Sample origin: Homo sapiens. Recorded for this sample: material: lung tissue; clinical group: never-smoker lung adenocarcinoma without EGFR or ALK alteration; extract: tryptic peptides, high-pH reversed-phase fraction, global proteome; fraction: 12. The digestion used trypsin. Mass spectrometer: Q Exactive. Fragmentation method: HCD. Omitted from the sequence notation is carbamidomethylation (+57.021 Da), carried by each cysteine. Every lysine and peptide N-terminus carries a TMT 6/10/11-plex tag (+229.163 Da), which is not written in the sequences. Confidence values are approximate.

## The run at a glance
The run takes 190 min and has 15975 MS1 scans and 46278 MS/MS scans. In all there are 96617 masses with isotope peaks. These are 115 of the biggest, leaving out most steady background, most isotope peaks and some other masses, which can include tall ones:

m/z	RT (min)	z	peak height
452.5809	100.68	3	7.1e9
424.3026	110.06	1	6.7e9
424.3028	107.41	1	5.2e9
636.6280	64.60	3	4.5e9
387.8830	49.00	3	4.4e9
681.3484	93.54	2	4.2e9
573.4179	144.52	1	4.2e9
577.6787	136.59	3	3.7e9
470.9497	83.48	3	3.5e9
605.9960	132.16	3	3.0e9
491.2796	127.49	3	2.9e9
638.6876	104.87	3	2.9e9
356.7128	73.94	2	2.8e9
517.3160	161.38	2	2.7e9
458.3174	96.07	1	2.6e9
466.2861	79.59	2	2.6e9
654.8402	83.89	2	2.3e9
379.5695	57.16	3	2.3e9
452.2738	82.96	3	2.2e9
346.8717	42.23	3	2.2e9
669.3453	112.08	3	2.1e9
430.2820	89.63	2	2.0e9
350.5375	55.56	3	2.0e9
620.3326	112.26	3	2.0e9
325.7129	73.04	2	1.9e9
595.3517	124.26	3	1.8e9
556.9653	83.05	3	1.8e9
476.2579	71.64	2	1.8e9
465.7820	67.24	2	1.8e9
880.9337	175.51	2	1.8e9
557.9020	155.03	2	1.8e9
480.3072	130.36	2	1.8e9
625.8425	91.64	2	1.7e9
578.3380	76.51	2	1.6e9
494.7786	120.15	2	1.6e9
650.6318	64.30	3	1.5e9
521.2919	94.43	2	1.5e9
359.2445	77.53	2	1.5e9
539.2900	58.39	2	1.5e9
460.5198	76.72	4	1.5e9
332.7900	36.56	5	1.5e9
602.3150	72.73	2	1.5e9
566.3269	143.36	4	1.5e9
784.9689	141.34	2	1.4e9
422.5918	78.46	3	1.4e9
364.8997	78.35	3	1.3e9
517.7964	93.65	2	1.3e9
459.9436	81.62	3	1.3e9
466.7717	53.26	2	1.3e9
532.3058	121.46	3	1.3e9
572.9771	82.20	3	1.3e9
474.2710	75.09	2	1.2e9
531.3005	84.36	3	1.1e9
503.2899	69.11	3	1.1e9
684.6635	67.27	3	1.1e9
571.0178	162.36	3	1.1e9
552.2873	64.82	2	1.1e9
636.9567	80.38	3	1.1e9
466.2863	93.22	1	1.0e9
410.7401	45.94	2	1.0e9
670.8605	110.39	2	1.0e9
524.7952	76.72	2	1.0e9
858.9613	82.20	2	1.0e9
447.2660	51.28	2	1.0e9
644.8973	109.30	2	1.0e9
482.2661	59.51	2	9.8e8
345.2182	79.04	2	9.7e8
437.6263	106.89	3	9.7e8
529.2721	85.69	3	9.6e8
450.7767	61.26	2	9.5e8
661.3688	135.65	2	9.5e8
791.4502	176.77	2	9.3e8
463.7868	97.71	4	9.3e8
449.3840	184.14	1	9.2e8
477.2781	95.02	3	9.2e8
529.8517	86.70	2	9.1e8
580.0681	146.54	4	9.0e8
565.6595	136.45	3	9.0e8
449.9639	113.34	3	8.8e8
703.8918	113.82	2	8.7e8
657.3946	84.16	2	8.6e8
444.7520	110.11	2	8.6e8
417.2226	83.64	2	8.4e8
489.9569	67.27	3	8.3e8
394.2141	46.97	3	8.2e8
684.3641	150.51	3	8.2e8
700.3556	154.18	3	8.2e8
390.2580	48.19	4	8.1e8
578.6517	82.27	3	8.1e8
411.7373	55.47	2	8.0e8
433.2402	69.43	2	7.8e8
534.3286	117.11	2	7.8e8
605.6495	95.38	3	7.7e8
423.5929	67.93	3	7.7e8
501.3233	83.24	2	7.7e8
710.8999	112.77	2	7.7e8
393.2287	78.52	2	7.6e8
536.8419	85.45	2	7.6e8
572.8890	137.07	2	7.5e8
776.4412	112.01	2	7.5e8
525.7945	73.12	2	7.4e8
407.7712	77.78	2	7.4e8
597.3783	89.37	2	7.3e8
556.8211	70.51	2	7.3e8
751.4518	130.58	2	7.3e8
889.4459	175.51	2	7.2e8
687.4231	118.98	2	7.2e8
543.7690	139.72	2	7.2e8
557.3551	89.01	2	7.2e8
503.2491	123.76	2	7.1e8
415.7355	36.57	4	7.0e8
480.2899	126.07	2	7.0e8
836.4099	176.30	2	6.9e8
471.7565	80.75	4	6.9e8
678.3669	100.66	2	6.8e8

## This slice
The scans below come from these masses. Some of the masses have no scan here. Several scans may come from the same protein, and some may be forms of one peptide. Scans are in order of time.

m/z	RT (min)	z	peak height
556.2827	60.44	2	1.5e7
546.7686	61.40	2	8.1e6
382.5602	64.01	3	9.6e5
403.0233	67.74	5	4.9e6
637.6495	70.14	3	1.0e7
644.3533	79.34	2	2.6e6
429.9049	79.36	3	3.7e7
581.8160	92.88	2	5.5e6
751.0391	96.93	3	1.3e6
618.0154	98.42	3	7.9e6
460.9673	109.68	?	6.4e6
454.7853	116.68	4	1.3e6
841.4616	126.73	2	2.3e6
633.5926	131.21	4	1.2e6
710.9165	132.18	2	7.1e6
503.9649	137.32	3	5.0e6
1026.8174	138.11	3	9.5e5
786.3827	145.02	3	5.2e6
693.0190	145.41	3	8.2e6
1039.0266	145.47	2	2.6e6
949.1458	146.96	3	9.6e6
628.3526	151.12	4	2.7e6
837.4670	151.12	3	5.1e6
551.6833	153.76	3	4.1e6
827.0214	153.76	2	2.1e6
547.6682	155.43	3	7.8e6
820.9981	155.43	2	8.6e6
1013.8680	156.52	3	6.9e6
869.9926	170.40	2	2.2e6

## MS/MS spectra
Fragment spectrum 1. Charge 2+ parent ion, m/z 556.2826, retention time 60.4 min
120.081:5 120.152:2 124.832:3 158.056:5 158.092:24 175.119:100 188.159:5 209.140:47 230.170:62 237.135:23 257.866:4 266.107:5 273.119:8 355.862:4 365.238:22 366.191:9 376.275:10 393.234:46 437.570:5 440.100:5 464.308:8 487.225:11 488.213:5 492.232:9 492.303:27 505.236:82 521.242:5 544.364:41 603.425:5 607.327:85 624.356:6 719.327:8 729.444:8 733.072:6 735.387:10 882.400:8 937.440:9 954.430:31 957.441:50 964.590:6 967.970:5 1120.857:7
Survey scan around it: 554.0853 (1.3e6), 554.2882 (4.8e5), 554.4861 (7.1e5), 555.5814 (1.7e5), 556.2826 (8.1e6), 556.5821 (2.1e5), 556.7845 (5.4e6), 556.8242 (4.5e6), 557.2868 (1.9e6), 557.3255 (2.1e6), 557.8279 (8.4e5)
Proposed peptides:
- YVDQSDR: 95%
Labelled peaks: 158.092 (y(1)-NH3), 175.119 (y(1)), 230.170 (intact tag), 273.119 (y(2)-NH3), 365.238 (a(1)), 393.234 (b(1)), 464.308 (a(2)), 487.225 (y(4)-H2O), 488.213 (y(4)-NH3), 492.303 (b(2)), 505.236 (y(4)), 607.327 (b(3)), 719.327 (y(6)), 735.387 (b(4)), 937.440 (b(6))

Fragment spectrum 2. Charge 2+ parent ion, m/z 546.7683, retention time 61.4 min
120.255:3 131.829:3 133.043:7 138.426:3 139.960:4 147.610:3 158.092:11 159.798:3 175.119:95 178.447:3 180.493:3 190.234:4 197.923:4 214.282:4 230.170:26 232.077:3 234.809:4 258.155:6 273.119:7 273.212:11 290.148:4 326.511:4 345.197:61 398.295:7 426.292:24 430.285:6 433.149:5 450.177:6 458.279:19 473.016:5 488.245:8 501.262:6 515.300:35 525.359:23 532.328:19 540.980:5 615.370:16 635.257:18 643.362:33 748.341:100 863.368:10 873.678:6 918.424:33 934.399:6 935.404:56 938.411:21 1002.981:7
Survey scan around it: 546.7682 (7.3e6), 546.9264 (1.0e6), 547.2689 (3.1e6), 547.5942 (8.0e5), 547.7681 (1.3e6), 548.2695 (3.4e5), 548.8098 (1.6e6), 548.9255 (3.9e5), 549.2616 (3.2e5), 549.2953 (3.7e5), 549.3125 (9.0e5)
Proposed peptides:
- DLGQCDR: 99%
Labelled peaks: 133.043 (immonium C(cam)), 158.092 (y(1)-NH3), 175.119 (y(1)), 230.170 (intact tag), 273.119 (y(2)-NH3), 290.148 (y(2)), 345.197 (b(1)), 430.285 (a(2)), 433.149 (y(3)-NH3), 450.177 (y(3)), 458.279 (b(2)), 515.300 (b(3)), 615.370 (a(4)), 635.257 (y(5)), 643.362 (b(4)), 748.341 (y(6)), 918.424 (b(6))

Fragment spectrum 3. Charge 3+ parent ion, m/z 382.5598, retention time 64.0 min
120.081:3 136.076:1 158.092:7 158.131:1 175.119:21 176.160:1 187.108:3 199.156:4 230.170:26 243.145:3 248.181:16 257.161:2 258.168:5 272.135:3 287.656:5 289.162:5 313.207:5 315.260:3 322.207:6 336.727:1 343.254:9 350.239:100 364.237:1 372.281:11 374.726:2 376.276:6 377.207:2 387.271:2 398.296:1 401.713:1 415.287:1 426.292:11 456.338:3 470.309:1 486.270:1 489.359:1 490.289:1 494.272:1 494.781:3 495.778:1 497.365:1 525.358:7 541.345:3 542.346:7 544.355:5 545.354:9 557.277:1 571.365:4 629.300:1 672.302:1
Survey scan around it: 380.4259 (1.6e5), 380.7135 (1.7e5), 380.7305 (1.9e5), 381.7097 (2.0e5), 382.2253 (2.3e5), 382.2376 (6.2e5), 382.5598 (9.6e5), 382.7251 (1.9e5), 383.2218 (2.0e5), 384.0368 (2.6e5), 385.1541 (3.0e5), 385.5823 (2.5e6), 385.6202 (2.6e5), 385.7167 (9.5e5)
Proposed peptides:
- ILDRENR as its M+1 isotope: 99%
Labelled peaks: 158.092 (y(1)-NH3), 175.119 (y(1)), 230.170 (intact tag), 272.135 (y(2)-NH3), 287.656 (y(4)++), 289.162 (y(2)), 315.260 (a(1)), 343.254 (b(1)), 364.237 (b(4)++), 401.713 (y(6)++), 456.338 (b(2)), 557.277 (y(4)-NH3), 571.365 (b(3)), 672.302 (y(5)-NH3)

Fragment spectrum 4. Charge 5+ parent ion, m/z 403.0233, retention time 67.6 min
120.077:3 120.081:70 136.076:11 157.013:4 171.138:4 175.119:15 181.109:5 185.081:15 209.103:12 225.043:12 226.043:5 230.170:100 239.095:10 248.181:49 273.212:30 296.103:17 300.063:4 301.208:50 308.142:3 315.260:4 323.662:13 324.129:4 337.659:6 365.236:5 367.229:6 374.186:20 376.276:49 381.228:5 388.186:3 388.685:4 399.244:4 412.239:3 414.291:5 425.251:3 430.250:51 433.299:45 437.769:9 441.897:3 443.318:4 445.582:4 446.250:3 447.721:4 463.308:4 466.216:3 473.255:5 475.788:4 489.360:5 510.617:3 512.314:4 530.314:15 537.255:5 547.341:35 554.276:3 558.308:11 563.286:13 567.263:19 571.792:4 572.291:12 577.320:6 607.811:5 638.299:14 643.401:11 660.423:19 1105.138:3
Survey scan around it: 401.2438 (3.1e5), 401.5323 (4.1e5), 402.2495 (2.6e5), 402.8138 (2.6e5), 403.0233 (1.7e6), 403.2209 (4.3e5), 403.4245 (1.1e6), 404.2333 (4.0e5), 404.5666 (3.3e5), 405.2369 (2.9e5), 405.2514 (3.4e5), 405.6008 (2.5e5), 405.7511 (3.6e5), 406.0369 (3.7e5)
Proposed peptides:
- AEFTGRHDAHLNGK: 99%
Labelled peaks: 120.081 (immonium F), 181.109 (int(AH-CO)), 209.103 (int(AH)), 230.170 (intact tag), 273.212 (a(1)), 301.208 (b(1)), 324.129 (int(HDA)), 376.276 (y(1)), 399.244 (y(5)++), 412.239 (b(2)-H2O), 430.250 (b(2)), 433.299 (y(2)), 446.250 (b(6)++), 466.216 (int(GRHD)), 530.314 (y(3)-NH3), 547.341 (y(3)), 563.286 (b(8)-H2O++), 572.291 (b(8)++), 577.320 (b(3)), 607.811 (b(9)++), 643.401 (y(4)-NH3), 660.423 (y(4))

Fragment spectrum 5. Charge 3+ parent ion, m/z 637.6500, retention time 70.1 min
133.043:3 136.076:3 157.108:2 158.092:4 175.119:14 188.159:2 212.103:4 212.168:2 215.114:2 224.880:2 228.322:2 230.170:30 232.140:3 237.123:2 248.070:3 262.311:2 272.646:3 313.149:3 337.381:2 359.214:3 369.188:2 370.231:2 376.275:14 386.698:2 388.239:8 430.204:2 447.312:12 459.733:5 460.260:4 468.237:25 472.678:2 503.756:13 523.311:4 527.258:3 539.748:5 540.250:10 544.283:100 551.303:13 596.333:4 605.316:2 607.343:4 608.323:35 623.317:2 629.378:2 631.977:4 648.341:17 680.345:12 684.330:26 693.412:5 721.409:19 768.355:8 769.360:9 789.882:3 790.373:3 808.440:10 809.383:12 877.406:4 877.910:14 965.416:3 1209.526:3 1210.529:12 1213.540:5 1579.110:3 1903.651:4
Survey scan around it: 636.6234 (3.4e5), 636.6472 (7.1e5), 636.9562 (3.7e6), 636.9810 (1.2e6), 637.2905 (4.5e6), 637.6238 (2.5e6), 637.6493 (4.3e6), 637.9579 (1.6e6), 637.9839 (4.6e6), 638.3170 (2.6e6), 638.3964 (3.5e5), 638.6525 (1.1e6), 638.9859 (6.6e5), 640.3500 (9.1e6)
Proposed peptides:
- GTYGLSCQRDPNTGR: 98%
Labelled peaks: 133.043 (immonium C(cam)), 136.076 (immonium Y), 157.108 (y(1)-H2O), 158.092 (y(1)-NH3), 175.119 (y(1)), 212.103 (int(PN)), 215.114 (y(2)-NH3), 230.170 (intact tag), 232.140 (y(2)), 248.070 (int(SC)), 272.646 (y(5)++), 313.149 (int(PNT)), 369.188 (int(RDP)), 370.231 (b(2)-H2O), 388.239 (b(2)), 430.204 (y(4)-NH3), 523.311 (a(3)), 527.258 (y(5)-NH3), 544.283 (y(5)), 551.303 (b(3)), 608.323 (b(4)), 631.977 (precursor-NH3+++), 684.330 (b(10)++), 693.412 (a(5)), 721.409 (b(5)), 789.882 (b(12)++), 808.440 (b(6))

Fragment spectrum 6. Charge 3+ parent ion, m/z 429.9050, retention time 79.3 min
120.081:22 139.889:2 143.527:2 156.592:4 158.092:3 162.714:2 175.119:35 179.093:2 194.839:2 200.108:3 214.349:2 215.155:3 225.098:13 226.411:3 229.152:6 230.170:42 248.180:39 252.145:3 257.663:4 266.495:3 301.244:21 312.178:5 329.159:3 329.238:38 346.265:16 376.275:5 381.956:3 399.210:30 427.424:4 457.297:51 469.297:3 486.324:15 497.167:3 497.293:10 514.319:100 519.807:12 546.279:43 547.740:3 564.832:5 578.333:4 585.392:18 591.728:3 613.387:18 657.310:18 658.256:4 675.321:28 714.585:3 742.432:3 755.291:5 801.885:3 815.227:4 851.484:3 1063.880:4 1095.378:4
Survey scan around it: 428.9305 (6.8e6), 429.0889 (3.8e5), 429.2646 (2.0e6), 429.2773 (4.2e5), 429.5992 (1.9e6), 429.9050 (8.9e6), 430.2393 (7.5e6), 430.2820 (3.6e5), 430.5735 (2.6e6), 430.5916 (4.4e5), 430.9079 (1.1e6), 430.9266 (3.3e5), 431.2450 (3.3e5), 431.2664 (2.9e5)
Proposed peptides:
- VQGVEFSHR: 99%
Labelled peaks: 120.081 (immonium F), 156.592 (y(2)++), 158.092 (y(1)-NH3), 175.119 (y(1)), 200.108 (y(3)++), 225.098 (int(SH)), 230.170 (intact tag), 301.244 (a(1)), 312.178 (y(2)), 329.159 (y(5)-H2O++), 329.238 (b(1)), 399.210 (y(3)), 457.297 (b(2)), 486.324 (a(3)), 497.293 (b(3)-NH3), 514.319 (b(3)), 546.279 (y(4)), 585.392 (a(4)), 613.387 (b(4)), 657.310 (y(5)-H2O), 675.321 (y(5)), 742.432 (b(5))

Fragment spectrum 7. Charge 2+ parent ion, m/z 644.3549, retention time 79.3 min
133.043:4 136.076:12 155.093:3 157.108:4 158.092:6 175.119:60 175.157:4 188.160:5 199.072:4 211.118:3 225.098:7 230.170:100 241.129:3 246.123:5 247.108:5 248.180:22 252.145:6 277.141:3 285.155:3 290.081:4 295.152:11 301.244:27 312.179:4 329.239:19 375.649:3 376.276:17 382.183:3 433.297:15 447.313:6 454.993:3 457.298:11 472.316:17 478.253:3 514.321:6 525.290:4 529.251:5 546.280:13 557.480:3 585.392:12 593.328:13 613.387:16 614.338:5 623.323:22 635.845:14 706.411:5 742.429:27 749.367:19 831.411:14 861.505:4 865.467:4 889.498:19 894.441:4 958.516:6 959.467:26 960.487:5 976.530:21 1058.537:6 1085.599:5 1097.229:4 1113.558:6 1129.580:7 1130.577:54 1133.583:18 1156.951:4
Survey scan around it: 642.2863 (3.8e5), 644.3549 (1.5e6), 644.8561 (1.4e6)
Same neutral mass as scan 6, at another charge and at about the same time. The peaks in common include that scan's b(1), b(2), b(3), b(4), b(5), y(1), y(2) and y(4).
Proposed peptides:
- VQGVEFSHR: 99%
Labelled peaks: 157.108 (y(1)-H2O), 158.092 (y(1)-NH3), 175.119 (y(1)), 230.170 (intact tag), 285.155 (int(QGV)), 295.152 (y(2)-NH3), 301.244 (a(1)), 312.179 (y(2)), 329.239 (b(1)), 382.183 (y(3)-NH3), 457.298 (b(2)), 514.321 (b(3)), 529.251 (y(4)-NH3), 546.280 (y(4)), 585.392 (a(4)), 613.387 (b(4)), 635.845 (precursor-NH3++), 742.429 (b(5)), 831.411 (y(7)), 861.505 (a(6)), 889.498 (b(6)), 958.516 (b(7)-H2O), 959.467 (y(8)), 976.530 (b(7))

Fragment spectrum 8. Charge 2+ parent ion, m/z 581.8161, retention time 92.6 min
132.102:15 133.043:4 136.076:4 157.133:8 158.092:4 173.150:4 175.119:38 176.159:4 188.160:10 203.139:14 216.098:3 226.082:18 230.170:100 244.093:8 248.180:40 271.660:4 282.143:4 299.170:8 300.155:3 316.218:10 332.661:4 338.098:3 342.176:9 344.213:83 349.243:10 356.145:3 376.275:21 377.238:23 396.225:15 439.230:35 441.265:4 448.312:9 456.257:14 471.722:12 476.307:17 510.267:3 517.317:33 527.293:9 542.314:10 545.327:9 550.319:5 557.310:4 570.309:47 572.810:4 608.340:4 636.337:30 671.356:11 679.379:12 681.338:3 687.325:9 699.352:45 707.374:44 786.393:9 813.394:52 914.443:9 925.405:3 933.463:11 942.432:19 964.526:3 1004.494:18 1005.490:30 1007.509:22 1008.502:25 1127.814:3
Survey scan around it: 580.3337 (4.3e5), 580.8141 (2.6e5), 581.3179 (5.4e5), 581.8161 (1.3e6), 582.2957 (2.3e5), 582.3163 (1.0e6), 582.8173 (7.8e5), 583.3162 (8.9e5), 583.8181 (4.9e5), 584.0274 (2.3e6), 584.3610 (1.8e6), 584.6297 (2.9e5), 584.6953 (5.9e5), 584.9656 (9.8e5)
Proposed peptides:
- FVCAPPSR: 99%
Labelled peaks: 133.043 (immonium C(cam)), 158.092 (y(1)-NH3), 175.119 (y(1)), 230.170 (intact tag), 282.143 (int(PPS)), 342.176 (y(3)-NH3), 349.243 (a(1)), 377.238 (b(1)), 439.230 (y(4)-NH3), 448.312 (a(2)), 456.257 (y(4)), 476.307 (b(2)), 510.267 (y(5)-NH3), 527.293 (y(5)), 572.810 (precursor-H2O++), 608.340 (a(3)), 636.337 (b(3)), 679.379 (a(4)), 687.325 (y(6)), 707.374 (b(4)), 786.393 (y(7))

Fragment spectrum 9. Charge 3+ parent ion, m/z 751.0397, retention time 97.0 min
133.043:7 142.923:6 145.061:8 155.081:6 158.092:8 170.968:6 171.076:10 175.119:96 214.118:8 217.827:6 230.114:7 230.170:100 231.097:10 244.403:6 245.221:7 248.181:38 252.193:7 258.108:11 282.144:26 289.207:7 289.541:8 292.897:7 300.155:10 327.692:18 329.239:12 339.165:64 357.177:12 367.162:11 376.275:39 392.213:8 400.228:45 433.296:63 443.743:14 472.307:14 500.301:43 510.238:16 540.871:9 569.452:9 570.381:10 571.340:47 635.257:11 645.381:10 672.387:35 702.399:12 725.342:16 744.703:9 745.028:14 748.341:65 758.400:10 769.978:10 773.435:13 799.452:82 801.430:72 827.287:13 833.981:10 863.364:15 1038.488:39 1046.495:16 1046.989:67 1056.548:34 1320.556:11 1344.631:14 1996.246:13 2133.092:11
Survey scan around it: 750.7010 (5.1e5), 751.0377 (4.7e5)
Proposed peptides:
- GNVATEISTERDLGQCDR as its M+1 isotope: 99%
Labelled peaks: 133.043 (immonium C(cam)), 158.092 (y(1)-NH3), 175.119 (y(1)), 230.170 (intact tag), 472.307 (a(3)), 500.301 (b(3)), 510.238 (y(8)++), 571.340 (b(4)), 635.257 (y(5)), 672.387 (b(5)), 725.342 (y(12)++), 744.703 (precursor-H2O+++), 745.028 (precursor-NH3+++), 748.341 (y(6)), 773.435 (a(6)), 801.430 (b(6)), 863.364 (y(7)), 1038.488 (b(17)++)

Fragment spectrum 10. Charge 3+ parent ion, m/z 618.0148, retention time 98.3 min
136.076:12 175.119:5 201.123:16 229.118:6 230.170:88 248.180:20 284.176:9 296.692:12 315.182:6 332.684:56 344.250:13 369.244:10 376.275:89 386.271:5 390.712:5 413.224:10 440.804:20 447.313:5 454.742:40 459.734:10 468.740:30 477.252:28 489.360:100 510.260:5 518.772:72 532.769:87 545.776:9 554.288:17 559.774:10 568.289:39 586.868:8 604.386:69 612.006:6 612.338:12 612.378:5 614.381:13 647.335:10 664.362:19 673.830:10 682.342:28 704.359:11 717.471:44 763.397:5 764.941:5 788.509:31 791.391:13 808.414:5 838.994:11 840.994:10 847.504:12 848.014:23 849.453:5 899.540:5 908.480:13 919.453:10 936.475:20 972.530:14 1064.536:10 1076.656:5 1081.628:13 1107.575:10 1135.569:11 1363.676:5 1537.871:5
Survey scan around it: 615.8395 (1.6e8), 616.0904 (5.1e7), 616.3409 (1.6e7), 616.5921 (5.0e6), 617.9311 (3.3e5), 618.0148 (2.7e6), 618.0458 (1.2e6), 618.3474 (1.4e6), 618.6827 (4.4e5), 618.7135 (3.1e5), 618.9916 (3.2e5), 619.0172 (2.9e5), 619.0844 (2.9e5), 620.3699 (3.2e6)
Proposed peptides:
- RYDGSQQALDLK: 99%
Labelled peaks: 136.076 (immonium Y), 201.123 (int(LD-CO)), 229.118 (int(LD)), 230.170 (intact tag), 332.684 (b(3)++), 376.275 (y(1)), 386.271 (b(1)), 459.734 (b(6)-H2O++), 468.740 (b(6)++), 489.360 (y(2)), 532.769 (b(7)++), 559.774 (b(8)-NH3++), 568.289 (b(8)++), 604.386 (y(3)), 612.006 (precursor-H2O+++), 612.338 (precursor-NH3+++), 647.335 (b(3)-NH3), 664.362 (b(3)), 673.830 (b(10)-NH3++), 682.342 (b(10)++), 704.359 (b(4)-NH3), 717.471 (y(4)), 788.509 (y(5)), 791.391 (b(5)-NH3), 808.414 (b(5)), 899.540 (y(6)-NH3), 908.480 (a(6)), 919.453 (b(6)-NH3), 936.475 (b(6)), 1064.536 (b(7)), 1107.575 (a(8)), 1135.569 (b(8)), 1363.676 (b(10))

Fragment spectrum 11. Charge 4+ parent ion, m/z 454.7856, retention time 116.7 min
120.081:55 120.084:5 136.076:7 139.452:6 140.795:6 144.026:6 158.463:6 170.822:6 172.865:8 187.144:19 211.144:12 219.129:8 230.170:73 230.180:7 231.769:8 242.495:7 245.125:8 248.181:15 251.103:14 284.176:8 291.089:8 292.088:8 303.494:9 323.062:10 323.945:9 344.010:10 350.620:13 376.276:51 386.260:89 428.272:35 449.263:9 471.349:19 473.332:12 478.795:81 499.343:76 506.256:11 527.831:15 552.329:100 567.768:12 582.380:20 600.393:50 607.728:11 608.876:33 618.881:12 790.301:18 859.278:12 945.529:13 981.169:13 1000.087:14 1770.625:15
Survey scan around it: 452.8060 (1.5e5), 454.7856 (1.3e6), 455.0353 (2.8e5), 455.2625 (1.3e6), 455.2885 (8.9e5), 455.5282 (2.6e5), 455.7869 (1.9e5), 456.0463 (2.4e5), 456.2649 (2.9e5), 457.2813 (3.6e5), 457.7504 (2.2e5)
Proposed peptides:
- VGITLFTVSHRK: 99%
Labelled peaks: 120.081 (immonium F), 230.170 (intact tag), 376.276 (y(1)), 386.260 (b(2)), 428.272 (y(5)++), 471.349 (a(3)), 478.795 (y(6)++), 499.343 (b(3)), 552.329 (y(7)++), 582.380 (b(4)-H2O), 600.393 (b(4)), 608.876 (y(8)++)

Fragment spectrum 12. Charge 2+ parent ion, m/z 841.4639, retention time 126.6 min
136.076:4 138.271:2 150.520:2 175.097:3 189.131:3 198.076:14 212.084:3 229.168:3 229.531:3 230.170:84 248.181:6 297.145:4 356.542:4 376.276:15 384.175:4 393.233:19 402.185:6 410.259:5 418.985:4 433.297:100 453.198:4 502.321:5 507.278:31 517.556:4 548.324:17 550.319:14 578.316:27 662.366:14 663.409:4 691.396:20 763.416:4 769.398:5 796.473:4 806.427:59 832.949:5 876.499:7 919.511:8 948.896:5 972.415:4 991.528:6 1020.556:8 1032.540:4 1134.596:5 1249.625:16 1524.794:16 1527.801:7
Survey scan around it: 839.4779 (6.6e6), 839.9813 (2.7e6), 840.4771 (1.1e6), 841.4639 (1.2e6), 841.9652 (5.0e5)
Proposed peptides:
- YNALDLTNN[Deamidated]GK: 99%
Labelled peaks: 136.076 (immonium Y), 230.170 (intact tag), 376.276 (y(1)), 393.233 (b(1)), 433.297 (y(2)), 507.278 (b(2)), 548.324 (y(3)), 550.319 (a(3)), 578.316 (b(3)), 662.366 (y(4)), 691.396 (b(4)), 763.416 (y(5)), 806.427 (b(5)), 832.949 (precursor-NH3++), 876.499 (y(6)), 919.511 (b(6)), 991.528 (y(7)), 1020.556 (b(7)), 1134.596 (b(8)), 1249.625 (b(9))

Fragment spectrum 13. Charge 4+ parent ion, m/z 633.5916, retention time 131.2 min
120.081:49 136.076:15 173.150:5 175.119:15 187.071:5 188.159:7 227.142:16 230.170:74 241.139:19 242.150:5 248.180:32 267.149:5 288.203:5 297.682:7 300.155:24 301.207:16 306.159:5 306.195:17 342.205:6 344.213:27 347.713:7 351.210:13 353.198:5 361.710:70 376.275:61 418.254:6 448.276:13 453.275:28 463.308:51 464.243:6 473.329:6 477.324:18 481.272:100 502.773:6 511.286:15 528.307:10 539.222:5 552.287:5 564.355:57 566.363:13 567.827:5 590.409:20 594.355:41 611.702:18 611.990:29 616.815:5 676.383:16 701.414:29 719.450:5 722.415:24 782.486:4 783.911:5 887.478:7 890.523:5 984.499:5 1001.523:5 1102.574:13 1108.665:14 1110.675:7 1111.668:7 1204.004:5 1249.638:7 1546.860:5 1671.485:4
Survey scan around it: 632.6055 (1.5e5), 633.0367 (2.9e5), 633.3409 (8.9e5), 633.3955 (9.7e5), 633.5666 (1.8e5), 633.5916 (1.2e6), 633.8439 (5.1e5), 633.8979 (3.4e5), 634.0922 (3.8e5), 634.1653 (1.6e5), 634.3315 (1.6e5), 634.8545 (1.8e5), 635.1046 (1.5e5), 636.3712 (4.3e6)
Proposed peptides:
- NHLQLEGLFFTNGEHTSK as its M+1 isotope: 99%
Labelled peaks: 120.081 (immonium F), 187.071 (int(EG)), 230.170 (intact tag), 241.139 (b(2)++), 242.150 (int(LQ)), 297.682 (b(3)++), 300.155 (int(LEG)), 342.205 (y(4)-H2O++), 344.213 (b(1)), 351.210 (y(4)++), 353.198 (b(4)-NH3++), 361.710 (b(4)++), 376.275 (y(1)), 418.254 (b(5)++), 453.275 (a(2)), 463.308 (y(2)), 464.243 (b(2)-NH3), 481.272 (b(2)), 502.773 (b(7)-NH3++), 511.286 (b(7)++), 564.355 (y(3)), 566.363 (a(3)), 567.827 (b(8)++), 594.355 (b(3)), 616.815 (y(9)-NH3++), 701.414 (y(4)), 722.415 (b(4)), 783.911 (y(12)++), 887.478 (y(6)), 984.499 (y(7)-NH3), 1001.523 (y(7)), 1102.574 (y(8)), 1249.638 (y(9))

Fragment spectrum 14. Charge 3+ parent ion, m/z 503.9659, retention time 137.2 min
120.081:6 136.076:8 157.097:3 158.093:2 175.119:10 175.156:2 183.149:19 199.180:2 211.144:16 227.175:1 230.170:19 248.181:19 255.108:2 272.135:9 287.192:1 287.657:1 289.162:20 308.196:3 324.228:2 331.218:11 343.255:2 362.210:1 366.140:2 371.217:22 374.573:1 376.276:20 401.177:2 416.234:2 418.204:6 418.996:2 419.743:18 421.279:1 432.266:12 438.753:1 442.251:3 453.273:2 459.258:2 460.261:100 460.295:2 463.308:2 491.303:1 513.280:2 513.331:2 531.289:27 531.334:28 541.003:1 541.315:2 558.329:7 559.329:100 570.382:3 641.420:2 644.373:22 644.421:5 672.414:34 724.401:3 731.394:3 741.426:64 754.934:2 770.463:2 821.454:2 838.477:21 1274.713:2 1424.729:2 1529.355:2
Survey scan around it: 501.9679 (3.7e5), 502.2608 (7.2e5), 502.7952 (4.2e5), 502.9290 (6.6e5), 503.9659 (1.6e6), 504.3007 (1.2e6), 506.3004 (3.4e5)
Proposed peptides:
- TEVIPPLIENR: 99%
Labelled peaks: 158.093 (y(1)-NH3), 175.119 (y(1)), 183.149 (int(IP-CO)), 199.180 (int(LI-CO)), 211.144 (int(IP)), 227.175 (int(LI)), 230.170 (intact tag), 272.135 (y(2)-NH3), 289.162 (y(2)), 308.196 (int(IPP)), 324.228 (int(PLI)), 331.218 (b(1)), 362.210 (y(6)-H2O++), 371.217 (y(6)++), 401.177 (y(3)-NH3), 418.204 (y(3)), 419.743 (y(7)++), 421.279 (int(IPPL)), 432.266 (a(2)), 442.251 (b(2)-H2O), 453.273 (int(PLIE)), 460.261 (b(2)), 513.280 (y(4)-H2O), 531.289 (y(4)), 531.334 (a(3)), 541.315 (b(3)-H2O), 559.329 (b(3)), 644.373 (y(5)), 644.421 (a(4)), 672.414 (b(4)), 724.401 (y(6)-NH3), 741.426 (y(6)), 821.454 (y(7)-NH3), 838.477 (y(7))

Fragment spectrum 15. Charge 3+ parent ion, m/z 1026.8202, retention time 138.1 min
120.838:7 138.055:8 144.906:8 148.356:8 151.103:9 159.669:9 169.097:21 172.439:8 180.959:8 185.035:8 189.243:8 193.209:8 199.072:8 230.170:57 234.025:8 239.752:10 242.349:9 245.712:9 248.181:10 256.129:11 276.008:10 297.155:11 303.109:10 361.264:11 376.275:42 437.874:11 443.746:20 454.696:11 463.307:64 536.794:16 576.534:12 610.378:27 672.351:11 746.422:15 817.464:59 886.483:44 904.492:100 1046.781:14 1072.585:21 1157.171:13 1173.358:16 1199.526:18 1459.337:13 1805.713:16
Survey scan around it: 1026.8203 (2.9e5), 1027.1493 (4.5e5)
Proposed peptides:
- GISTSAASPAVGTVGM[Oxidation]DMDEDDDFSK as its M+1 isotope: 45%
- GISTSAASPAVGTVGMDM[Oxidation]DEDDDFSK as its M+1 isotope: 45%
The fragments leave the site open.
Labelled peaks (top candidate): 169.097 (int(PA)), 230.170 (intact tag), 256.129 (int(ASP)), 376.275 (y(1)), 463.307 (y(2)), 610.378 (y(3)), 746.422 (b(6)), 817.464 (b(7)), 886.483 (b(8)-H2O), 904.492 (b(8)), 1072.585 (b(10)), 1199.526 (y(8))

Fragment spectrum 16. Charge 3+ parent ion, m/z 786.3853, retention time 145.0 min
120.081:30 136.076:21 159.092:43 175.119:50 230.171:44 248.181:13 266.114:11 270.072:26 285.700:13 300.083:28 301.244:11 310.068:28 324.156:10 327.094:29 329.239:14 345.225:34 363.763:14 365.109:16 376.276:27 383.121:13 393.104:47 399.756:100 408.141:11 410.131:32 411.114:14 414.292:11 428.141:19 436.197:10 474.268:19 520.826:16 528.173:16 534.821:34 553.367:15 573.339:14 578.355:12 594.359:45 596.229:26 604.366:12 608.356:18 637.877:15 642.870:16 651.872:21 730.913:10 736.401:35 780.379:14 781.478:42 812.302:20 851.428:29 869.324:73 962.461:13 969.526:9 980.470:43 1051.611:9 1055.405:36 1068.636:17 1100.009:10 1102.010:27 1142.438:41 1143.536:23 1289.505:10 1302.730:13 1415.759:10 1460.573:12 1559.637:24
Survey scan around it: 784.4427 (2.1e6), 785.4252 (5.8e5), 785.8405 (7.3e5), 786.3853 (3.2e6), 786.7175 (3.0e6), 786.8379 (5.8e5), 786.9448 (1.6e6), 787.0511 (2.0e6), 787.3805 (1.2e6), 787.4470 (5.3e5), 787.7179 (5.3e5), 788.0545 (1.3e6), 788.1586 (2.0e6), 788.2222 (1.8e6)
Proposed peptides:
- ALRLDVGNFSWGSECCTR: 99%
Labelled peaks: 120.081 (immonium F), 159.092 (immonium W), 175.119 (y(1)), 230.171 (intact tag), 285.700 (b(3)++), 399.756 (b(5)++), 414.292 (b(2)), 436.197 (y(3)), 534.821 (b(8)++), 553.367 (b(3)-NH3), 596.229 (y(4)), 608.356 (b(9)++), 642.870 (b(10)-H2O++), 651.872 (b(10)++), 736.401 (b(11)-NH3++), 780.379 (precursor-H2O+++), 781.478 (b(5)-NH3), 812.302 (y(6)), 869.324 (y(7)), 1051.611 (b(8)-NH3), 1055.405 (y(8)), 1068.636 (b(8)), 1142.438 (y(9)), 1289.505 (y(10)), 1302.730 (b(10)), 1460.573 (y(12)), 1559.637 (y(13))

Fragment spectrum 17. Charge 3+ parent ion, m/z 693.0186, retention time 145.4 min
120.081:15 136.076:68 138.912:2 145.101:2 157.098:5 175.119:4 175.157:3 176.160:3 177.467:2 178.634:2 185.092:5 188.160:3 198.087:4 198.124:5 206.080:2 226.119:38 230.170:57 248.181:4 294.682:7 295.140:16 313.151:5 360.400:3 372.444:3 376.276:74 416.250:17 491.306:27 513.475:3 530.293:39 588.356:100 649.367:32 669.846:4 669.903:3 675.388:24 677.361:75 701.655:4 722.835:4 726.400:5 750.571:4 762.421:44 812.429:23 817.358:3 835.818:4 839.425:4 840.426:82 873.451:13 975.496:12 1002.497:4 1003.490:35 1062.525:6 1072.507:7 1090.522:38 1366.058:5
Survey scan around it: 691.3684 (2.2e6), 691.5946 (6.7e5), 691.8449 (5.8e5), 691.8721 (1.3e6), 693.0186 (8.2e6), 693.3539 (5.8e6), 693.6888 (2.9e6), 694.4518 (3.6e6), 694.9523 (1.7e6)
Proposed peptides:
- WNFYYSPQSSPDK: 99%
Labelled peaks: 120.081 (immonium F), 136.076 (immonium Y), 157.098 (int(SP-CO)), 185.092 (int(SP)), 198.124 (int(PQ-CO)), 226.119 (int(PQ)), 230.170 (intact tag), 294.682 (y(3)++), 295.140 (int(SPQ-H2O)), 313.151 (int(SPQ)), 376.276 (y(1)), 416.250 (b(1)), 491.306 (y(2)), 530.293 (b(2)), 588.356 (y(3)), 649.367 (a(3)), 675.388 (y(4)), 677.361 (b(3)), 762.421 (y(5)), 812.429 (a(4)), 840.426 (b(4)), 873.451 (y(6)-NH3), 975.496 (a(5)), 1003.490 (b(5)), 1062.525 (a(6)), 1072.507 (b(6)-H2O), 1090.522 (b(6))

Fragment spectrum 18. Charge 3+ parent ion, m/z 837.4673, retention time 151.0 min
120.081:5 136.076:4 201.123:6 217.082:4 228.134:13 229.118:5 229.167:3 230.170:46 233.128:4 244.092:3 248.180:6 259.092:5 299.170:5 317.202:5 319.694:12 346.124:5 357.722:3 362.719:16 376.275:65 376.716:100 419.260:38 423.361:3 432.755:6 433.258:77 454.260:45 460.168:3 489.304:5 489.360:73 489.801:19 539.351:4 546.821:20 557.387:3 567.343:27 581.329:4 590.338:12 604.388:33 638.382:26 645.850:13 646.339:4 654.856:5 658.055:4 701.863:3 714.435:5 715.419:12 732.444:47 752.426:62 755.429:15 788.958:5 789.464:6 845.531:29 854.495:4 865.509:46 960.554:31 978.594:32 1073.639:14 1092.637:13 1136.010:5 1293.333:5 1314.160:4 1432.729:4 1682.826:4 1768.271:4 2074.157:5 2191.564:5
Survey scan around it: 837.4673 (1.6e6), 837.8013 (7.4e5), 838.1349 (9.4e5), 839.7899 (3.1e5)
Proposed peptides:
- SHIANILNSEELDIQDLK: 99%
Labelled peaks: 201.123 (int(LD-CO)), 217.082 (int(SE)), 228.134 (int(NI)), 229.118 (int(LD)), 230.170 (intact tag), 244.092 (int(QD)), 259.092 (int(EE)), 299.170 (int(IAN)), 317.202 (b(1)), 319.694 (b(4)++), 346.124 (int(SEE)), 357.722 (y(4)-H2O++), 376.275 (y(1)), 376.716 (b(5)++), 433.258 (b(6)++), 454.260 (b(2)), 460.168 (int(NSEE)), 489.360 (y(2)), 489.801 (b(7)++), 539.351 (a(3)), 546.821 (b(8)++), 567.343 (b(3)), 581.329 (b(9)-H2O++), 590.338 (b(9)++), 604.388 (y(3)), 638.382 (b(4)), 645.850 (b(10)-H2O++), 646.339 (b(10)-NH3++), 654.856 (b(10)++), 714.435 (y(4)-H2O), 715.419 (y(4)-NH3), 732.444 (y(4)), 752.426 (b(5)), 845.531 (y(5)), 865.509 (b(6)), 960.554 (y(6)), 978.594 (b(7)), 1073.639 (y(7)), 1092.637 (b(8))

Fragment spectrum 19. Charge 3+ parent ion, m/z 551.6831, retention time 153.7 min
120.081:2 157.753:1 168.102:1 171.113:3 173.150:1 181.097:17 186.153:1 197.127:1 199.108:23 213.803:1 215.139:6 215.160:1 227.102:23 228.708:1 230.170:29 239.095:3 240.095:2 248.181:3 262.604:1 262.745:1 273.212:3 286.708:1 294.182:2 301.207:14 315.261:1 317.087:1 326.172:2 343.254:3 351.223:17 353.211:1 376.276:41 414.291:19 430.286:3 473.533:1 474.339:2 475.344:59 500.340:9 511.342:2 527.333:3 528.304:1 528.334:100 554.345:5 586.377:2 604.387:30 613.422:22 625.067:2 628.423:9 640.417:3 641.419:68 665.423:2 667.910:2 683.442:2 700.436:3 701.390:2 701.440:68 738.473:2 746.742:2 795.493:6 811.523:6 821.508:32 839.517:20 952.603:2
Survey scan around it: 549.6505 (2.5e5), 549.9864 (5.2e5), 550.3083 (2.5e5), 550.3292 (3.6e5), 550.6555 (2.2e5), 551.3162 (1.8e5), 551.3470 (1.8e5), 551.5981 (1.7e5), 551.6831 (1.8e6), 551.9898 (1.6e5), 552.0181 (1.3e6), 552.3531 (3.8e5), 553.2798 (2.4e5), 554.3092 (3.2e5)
Proposed peptides:
- ALNLPTLPEVK: 99%
Labelled peaks: 171.113 (int(PT-CO)), 181.097 (int(PT-H2O)), 197.127 (int(TL-H2O)), 199.108 (int(PT)), 215.139 (int(TL)), 227.102 (int(PE)), 230.170 (intact tag), 273.212 (a(1)), 294.182 (y(3)-NH3++), 301.207 (b(1)), 326.172 (int(PEV)), 351.223 (y(4)++), 376.276 (y(1)), 414.291 (b(2)), 475.344 (y(2)), 500.340 (a(3)), 528.334 (b(3)), 586.377 (y(3)-H2O), 604.387 (y(3)), 613.422 (a(4)), 641.419 (b(4)), 667.910 (y(10)-H2O++), 701.440 (y(4)), 738.473 (b(5)), 811.523 (a(6)), 821.508 (b(6)-H2O), 839.517 (b(6)), 952.603 (b(7))

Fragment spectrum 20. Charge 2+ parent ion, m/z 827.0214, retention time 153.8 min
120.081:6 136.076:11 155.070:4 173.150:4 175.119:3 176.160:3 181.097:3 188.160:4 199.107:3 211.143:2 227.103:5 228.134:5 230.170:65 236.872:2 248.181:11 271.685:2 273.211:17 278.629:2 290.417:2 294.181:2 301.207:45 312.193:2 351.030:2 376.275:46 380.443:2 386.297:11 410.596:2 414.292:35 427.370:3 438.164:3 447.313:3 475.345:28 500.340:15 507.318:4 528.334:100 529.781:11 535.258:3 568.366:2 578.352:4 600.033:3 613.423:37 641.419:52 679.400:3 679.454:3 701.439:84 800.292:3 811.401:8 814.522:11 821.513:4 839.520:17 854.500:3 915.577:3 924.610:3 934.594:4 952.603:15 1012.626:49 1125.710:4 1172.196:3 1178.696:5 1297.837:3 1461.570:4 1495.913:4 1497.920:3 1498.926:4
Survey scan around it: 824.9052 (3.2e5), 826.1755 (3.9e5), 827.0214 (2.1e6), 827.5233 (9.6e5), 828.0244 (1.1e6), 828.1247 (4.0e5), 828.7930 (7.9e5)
The same neutral mass as scan 19, at another charge and at about the same time. Shared peaks include that scan's b(2), b(3), b(4), b(6), b(7), y(1), y(2) and y(4).
Proposed peptides:
- ALNLPTLPEVK: 99%
Labelled peaks: 181.097 (int(PT-H2O)), 199.107 (int(PT)), 211.143 (int(LP)), 227.103 (int(PE)), 228.134 (int(LN)), 230.170 (intact tag), 273.211 (a(1)), 294.181 (int(LPT-H2O)), 301.207 (b(1)), 312.193 (int(LPT)), 376.275 (y(1)), 386.297 (a(2)), 414.292 (b(2)), 475.345 (y(2)), 500.340 (a(3)), 528.334 (b(3)), 613.423 (a(4)), 641.419 (b(4)), 701.439 (y(4)), 814.522 (y(5)), 821.513 (b(6)-H2O), 839.520 (b(6)), 915.577 (y(6)), 924.610 (a(7)), 934.594 (b(7)-H2O), 952.603 (b(7)), 1012.626 (y(7)), 1125.710 (y(8)), 1178.696 (b(9))

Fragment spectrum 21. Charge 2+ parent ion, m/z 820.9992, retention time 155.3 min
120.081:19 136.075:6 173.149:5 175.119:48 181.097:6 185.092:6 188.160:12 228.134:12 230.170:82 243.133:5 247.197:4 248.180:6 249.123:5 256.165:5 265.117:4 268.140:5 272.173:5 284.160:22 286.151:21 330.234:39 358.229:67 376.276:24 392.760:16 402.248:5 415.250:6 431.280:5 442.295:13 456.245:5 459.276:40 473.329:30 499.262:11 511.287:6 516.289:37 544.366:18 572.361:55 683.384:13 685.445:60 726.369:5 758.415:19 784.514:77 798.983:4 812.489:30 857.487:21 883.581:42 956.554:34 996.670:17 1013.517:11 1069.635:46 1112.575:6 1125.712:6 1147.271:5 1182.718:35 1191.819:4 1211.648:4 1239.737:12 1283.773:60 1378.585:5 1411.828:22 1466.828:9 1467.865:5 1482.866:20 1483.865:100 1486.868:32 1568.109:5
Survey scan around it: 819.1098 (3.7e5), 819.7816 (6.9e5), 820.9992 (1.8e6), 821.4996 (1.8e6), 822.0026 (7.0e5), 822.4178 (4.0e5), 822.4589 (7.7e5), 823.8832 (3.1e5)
Proposed peptides:
- QTIIVVLENVQR: 99%
Labelled peaks: 175.119 (y(1)), 228.134 (int(VQ)), 230.170 (intact tag), 243.133 (int(LE)), 286.151 (y(2)-NH3), 330.234 (a(1)), 358.229 (b(1)), 402.248 (y(3)), 431.280 (a(2)), 456.245 (int(VLEN)), 459.276 (b(2)), 499.262 (y(4)-NH3), 516.289 (y(4)), 544.366 (a(3)), 572.361 (b(3)), 685.445 (b(4)), 758.415 (y(6)), 784.514 (b(5)), 812.489 (precursor-NH3++), 857.487 (y(7)), 883.581 (b(6)), 956.554 (y(8)), 996.670 (b(7)), 1069.635 (y(9)), 1125.712 (b(8)), 1182.718 (y(10)), 1283.773 (y(11))

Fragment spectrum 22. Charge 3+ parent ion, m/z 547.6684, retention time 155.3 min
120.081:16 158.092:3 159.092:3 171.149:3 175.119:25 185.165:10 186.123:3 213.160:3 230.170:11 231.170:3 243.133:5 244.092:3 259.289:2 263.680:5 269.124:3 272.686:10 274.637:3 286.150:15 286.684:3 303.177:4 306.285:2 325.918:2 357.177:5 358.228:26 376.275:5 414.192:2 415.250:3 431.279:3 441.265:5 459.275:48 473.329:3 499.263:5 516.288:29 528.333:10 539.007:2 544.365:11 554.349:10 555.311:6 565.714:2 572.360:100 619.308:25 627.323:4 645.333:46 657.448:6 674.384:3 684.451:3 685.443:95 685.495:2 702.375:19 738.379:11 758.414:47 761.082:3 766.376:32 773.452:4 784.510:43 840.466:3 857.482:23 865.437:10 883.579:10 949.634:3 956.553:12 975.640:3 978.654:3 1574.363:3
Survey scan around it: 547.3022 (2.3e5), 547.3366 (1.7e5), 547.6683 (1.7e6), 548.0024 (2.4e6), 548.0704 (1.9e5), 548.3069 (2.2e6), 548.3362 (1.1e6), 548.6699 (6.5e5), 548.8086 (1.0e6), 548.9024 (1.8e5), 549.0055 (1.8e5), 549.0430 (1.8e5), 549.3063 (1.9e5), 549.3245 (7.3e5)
Same neutral mass as scan 21, at another charge and at about the same time. Shared peaks include that scan's b(4), b(5), b(6), y(1), y(4), y(6), y(7) and y(8).
Proposed peptides:
- QTIIVVLENVQR: 99%
Labelled peaks: 158.092 (y(1)-NH3), 175.119 (y(1)), 185.165 (int(IV-CO)), 213.160 (int(IV)), 230.170 (intact tag), 243.133 (int(LE)), 244.092 (int(EN)), 286.150 (y(2)-NH3), 303.177 (y(2)), 357.177 (int(LEN)), 358.228 (b(1)), 431.279 (a(2)), 441.265 (b(2)-H2O), 459.275 (b(2)), 499.263 (y(4)-NH3), 516.288 (y(4)), 544.365 (a(3)), 554.349 (b(3)-H2O), 572.360 (b(3)), 627.323 (y(5)-H2O), 645.333 (y(5)), 657.448 (a(4)), 685.443 (b(4)), 758.414 (y(6)), 784.510 (b(5)), 857.482 (y(7)), 883.579 (b(6)), 956.553 (y(8)), 978.654 (b(7)-H2O)

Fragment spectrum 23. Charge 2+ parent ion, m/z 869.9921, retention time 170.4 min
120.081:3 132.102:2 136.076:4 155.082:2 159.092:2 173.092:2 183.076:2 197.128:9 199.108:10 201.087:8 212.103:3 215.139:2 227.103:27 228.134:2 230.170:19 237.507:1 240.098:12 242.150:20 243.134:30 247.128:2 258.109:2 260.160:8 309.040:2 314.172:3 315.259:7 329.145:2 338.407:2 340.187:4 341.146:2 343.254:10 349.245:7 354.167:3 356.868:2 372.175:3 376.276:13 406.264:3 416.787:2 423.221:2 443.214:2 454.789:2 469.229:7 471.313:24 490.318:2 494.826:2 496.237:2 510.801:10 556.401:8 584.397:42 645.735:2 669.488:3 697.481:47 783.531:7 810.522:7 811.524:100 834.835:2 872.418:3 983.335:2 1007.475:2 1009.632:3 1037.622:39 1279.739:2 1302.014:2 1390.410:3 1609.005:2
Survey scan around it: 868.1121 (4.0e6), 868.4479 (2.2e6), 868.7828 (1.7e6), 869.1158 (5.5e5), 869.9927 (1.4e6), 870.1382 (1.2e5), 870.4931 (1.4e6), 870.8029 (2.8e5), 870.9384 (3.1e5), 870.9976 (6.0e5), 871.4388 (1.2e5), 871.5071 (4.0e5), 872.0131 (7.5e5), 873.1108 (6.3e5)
Proposed peptides:
- LQLLNPEIEAEQI: 99%
Labelled peaks: 132.102 (y(1)), 173.092 (int(EA-CO)), 183.076 (int(EA-H2O)), 199.108 (int(PE-CO)), 201.087 (int(EA)), 212.103 (int(NP)), 227.103 (int(PE)), 228.134 (int(LN)), 230.170 (intact tag), 240.098 (int(EQ-H2O)), 242.150 (y(2)-H2O), 243.134 (y(2)-NH3), 258.109 (int(EQ)), 260.160 (y(2)), 314.172 (int(IEA)), 315.259 (a(1)), 329.145 (int(AEQ)), 340.187 (int(PEI)), 341.146 (int(NPE)), 343.254 (b(1)), 372.175 (y(3)-NH3), 443.214 (y(4)-NH3), 469.229 (int(PEIE)), 471.313 (b(2)), 556.401 (a(3)), 584.397 (b(3)), 669.488 (a(4)), 697.481 (b(4)), 783.531 (a(5)), 811.524 (b(5)), 1037.622 (b(7)), 1279.739 (b(9))

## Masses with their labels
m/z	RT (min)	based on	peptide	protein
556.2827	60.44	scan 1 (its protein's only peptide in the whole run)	YVDQSDR	TMEM119 (rests on one peptide)
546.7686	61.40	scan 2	DLGQCDR	APOB
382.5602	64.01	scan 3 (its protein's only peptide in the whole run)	ILDRENR as its M+1 isotope	NXF1 (rests on one peptide)
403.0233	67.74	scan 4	AEFTGRHDAHLNGK	APOB
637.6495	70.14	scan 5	GTYGLSCQRDPNTGR	APOB
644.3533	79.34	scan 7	VQGVEFSHR	APOB
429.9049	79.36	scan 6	VQGVEFSHR	APOB
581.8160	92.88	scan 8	FVCAPPSR	NUP210
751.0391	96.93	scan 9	GNVATEISTERDLGQCDR as its M+1 isotope	APOB
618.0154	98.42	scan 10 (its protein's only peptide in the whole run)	RYDGSQQALDLK	NXF1 (rests on one peptide)
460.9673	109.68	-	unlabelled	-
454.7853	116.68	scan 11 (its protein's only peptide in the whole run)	VGITLFTVSHRK	ABCD3 (rests on one peptide)
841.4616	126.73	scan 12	YNALDLTNN[Deamidated]GK	APOB
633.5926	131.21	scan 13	NHLQLEGLFFTNGEHTSK as its M+1 isotope	APOB
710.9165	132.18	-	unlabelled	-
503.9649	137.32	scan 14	TEVIPPLIENR	APOB
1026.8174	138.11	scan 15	GISTSAASPAVGTVGM[Oxidation]DMDEDDDFSK as its M+1 isotope (site uncertain)	APOB
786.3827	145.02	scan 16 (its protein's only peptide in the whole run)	ALRLDVGNFSWGSECCTR	RPS8 (rests on one peptide)
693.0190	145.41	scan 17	WNFYYSPQSSPDK	APOB
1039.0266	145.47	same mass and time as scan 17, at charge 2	WNFYYSPQSSPDK	APOB
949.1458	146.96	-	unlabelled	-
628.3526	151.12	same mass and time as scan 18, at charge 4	SHIANILNSEELDIQDLK	APOB
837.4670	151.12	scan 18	SHIANILNSEELDIQDLK	APOB
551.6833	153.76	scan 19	ALNLPTLPEVK	APOB
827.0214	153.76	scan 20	ALNLPTLPEVK	APOB
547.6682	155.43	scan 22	QTIIVVLENVQR	APOB
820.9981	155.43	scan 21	QTIIVVLENVQR	APOB
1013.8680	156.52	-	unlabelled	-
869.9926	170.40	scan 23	LQLLNPEIEAEQI	NUP210

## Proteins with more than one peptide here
- Scans 2, 4, 5, 6, 7, 9, 12, 13, 14, 15, 17, 18, 19, 20, 21 and 22: 13 peptides of Apolipoprotein B-100 (APOB, P04114). These scans cover residues 197-214, 595-612, 950-960, 1499-1513, 1803-1813, 1859-1867, 2086-2097, 3015-3028, 3569-3586, 3780-3790 and 3996-4034 of its 4563 residues.
- Scans 3 and 10: 2 peptides of Nuclear RNA export factor 1 (NXF1, Q9UBU9). These scans cover residues 179-185 and 219-230 of its 619 residues.
- Scans 8 and 23: 2 peptides of Nuclear pore membrane glycoprotein 210 (NUP210, Q8TEM1). These scans cover residues 744-751 and 1286-1298 of its 1887 residues.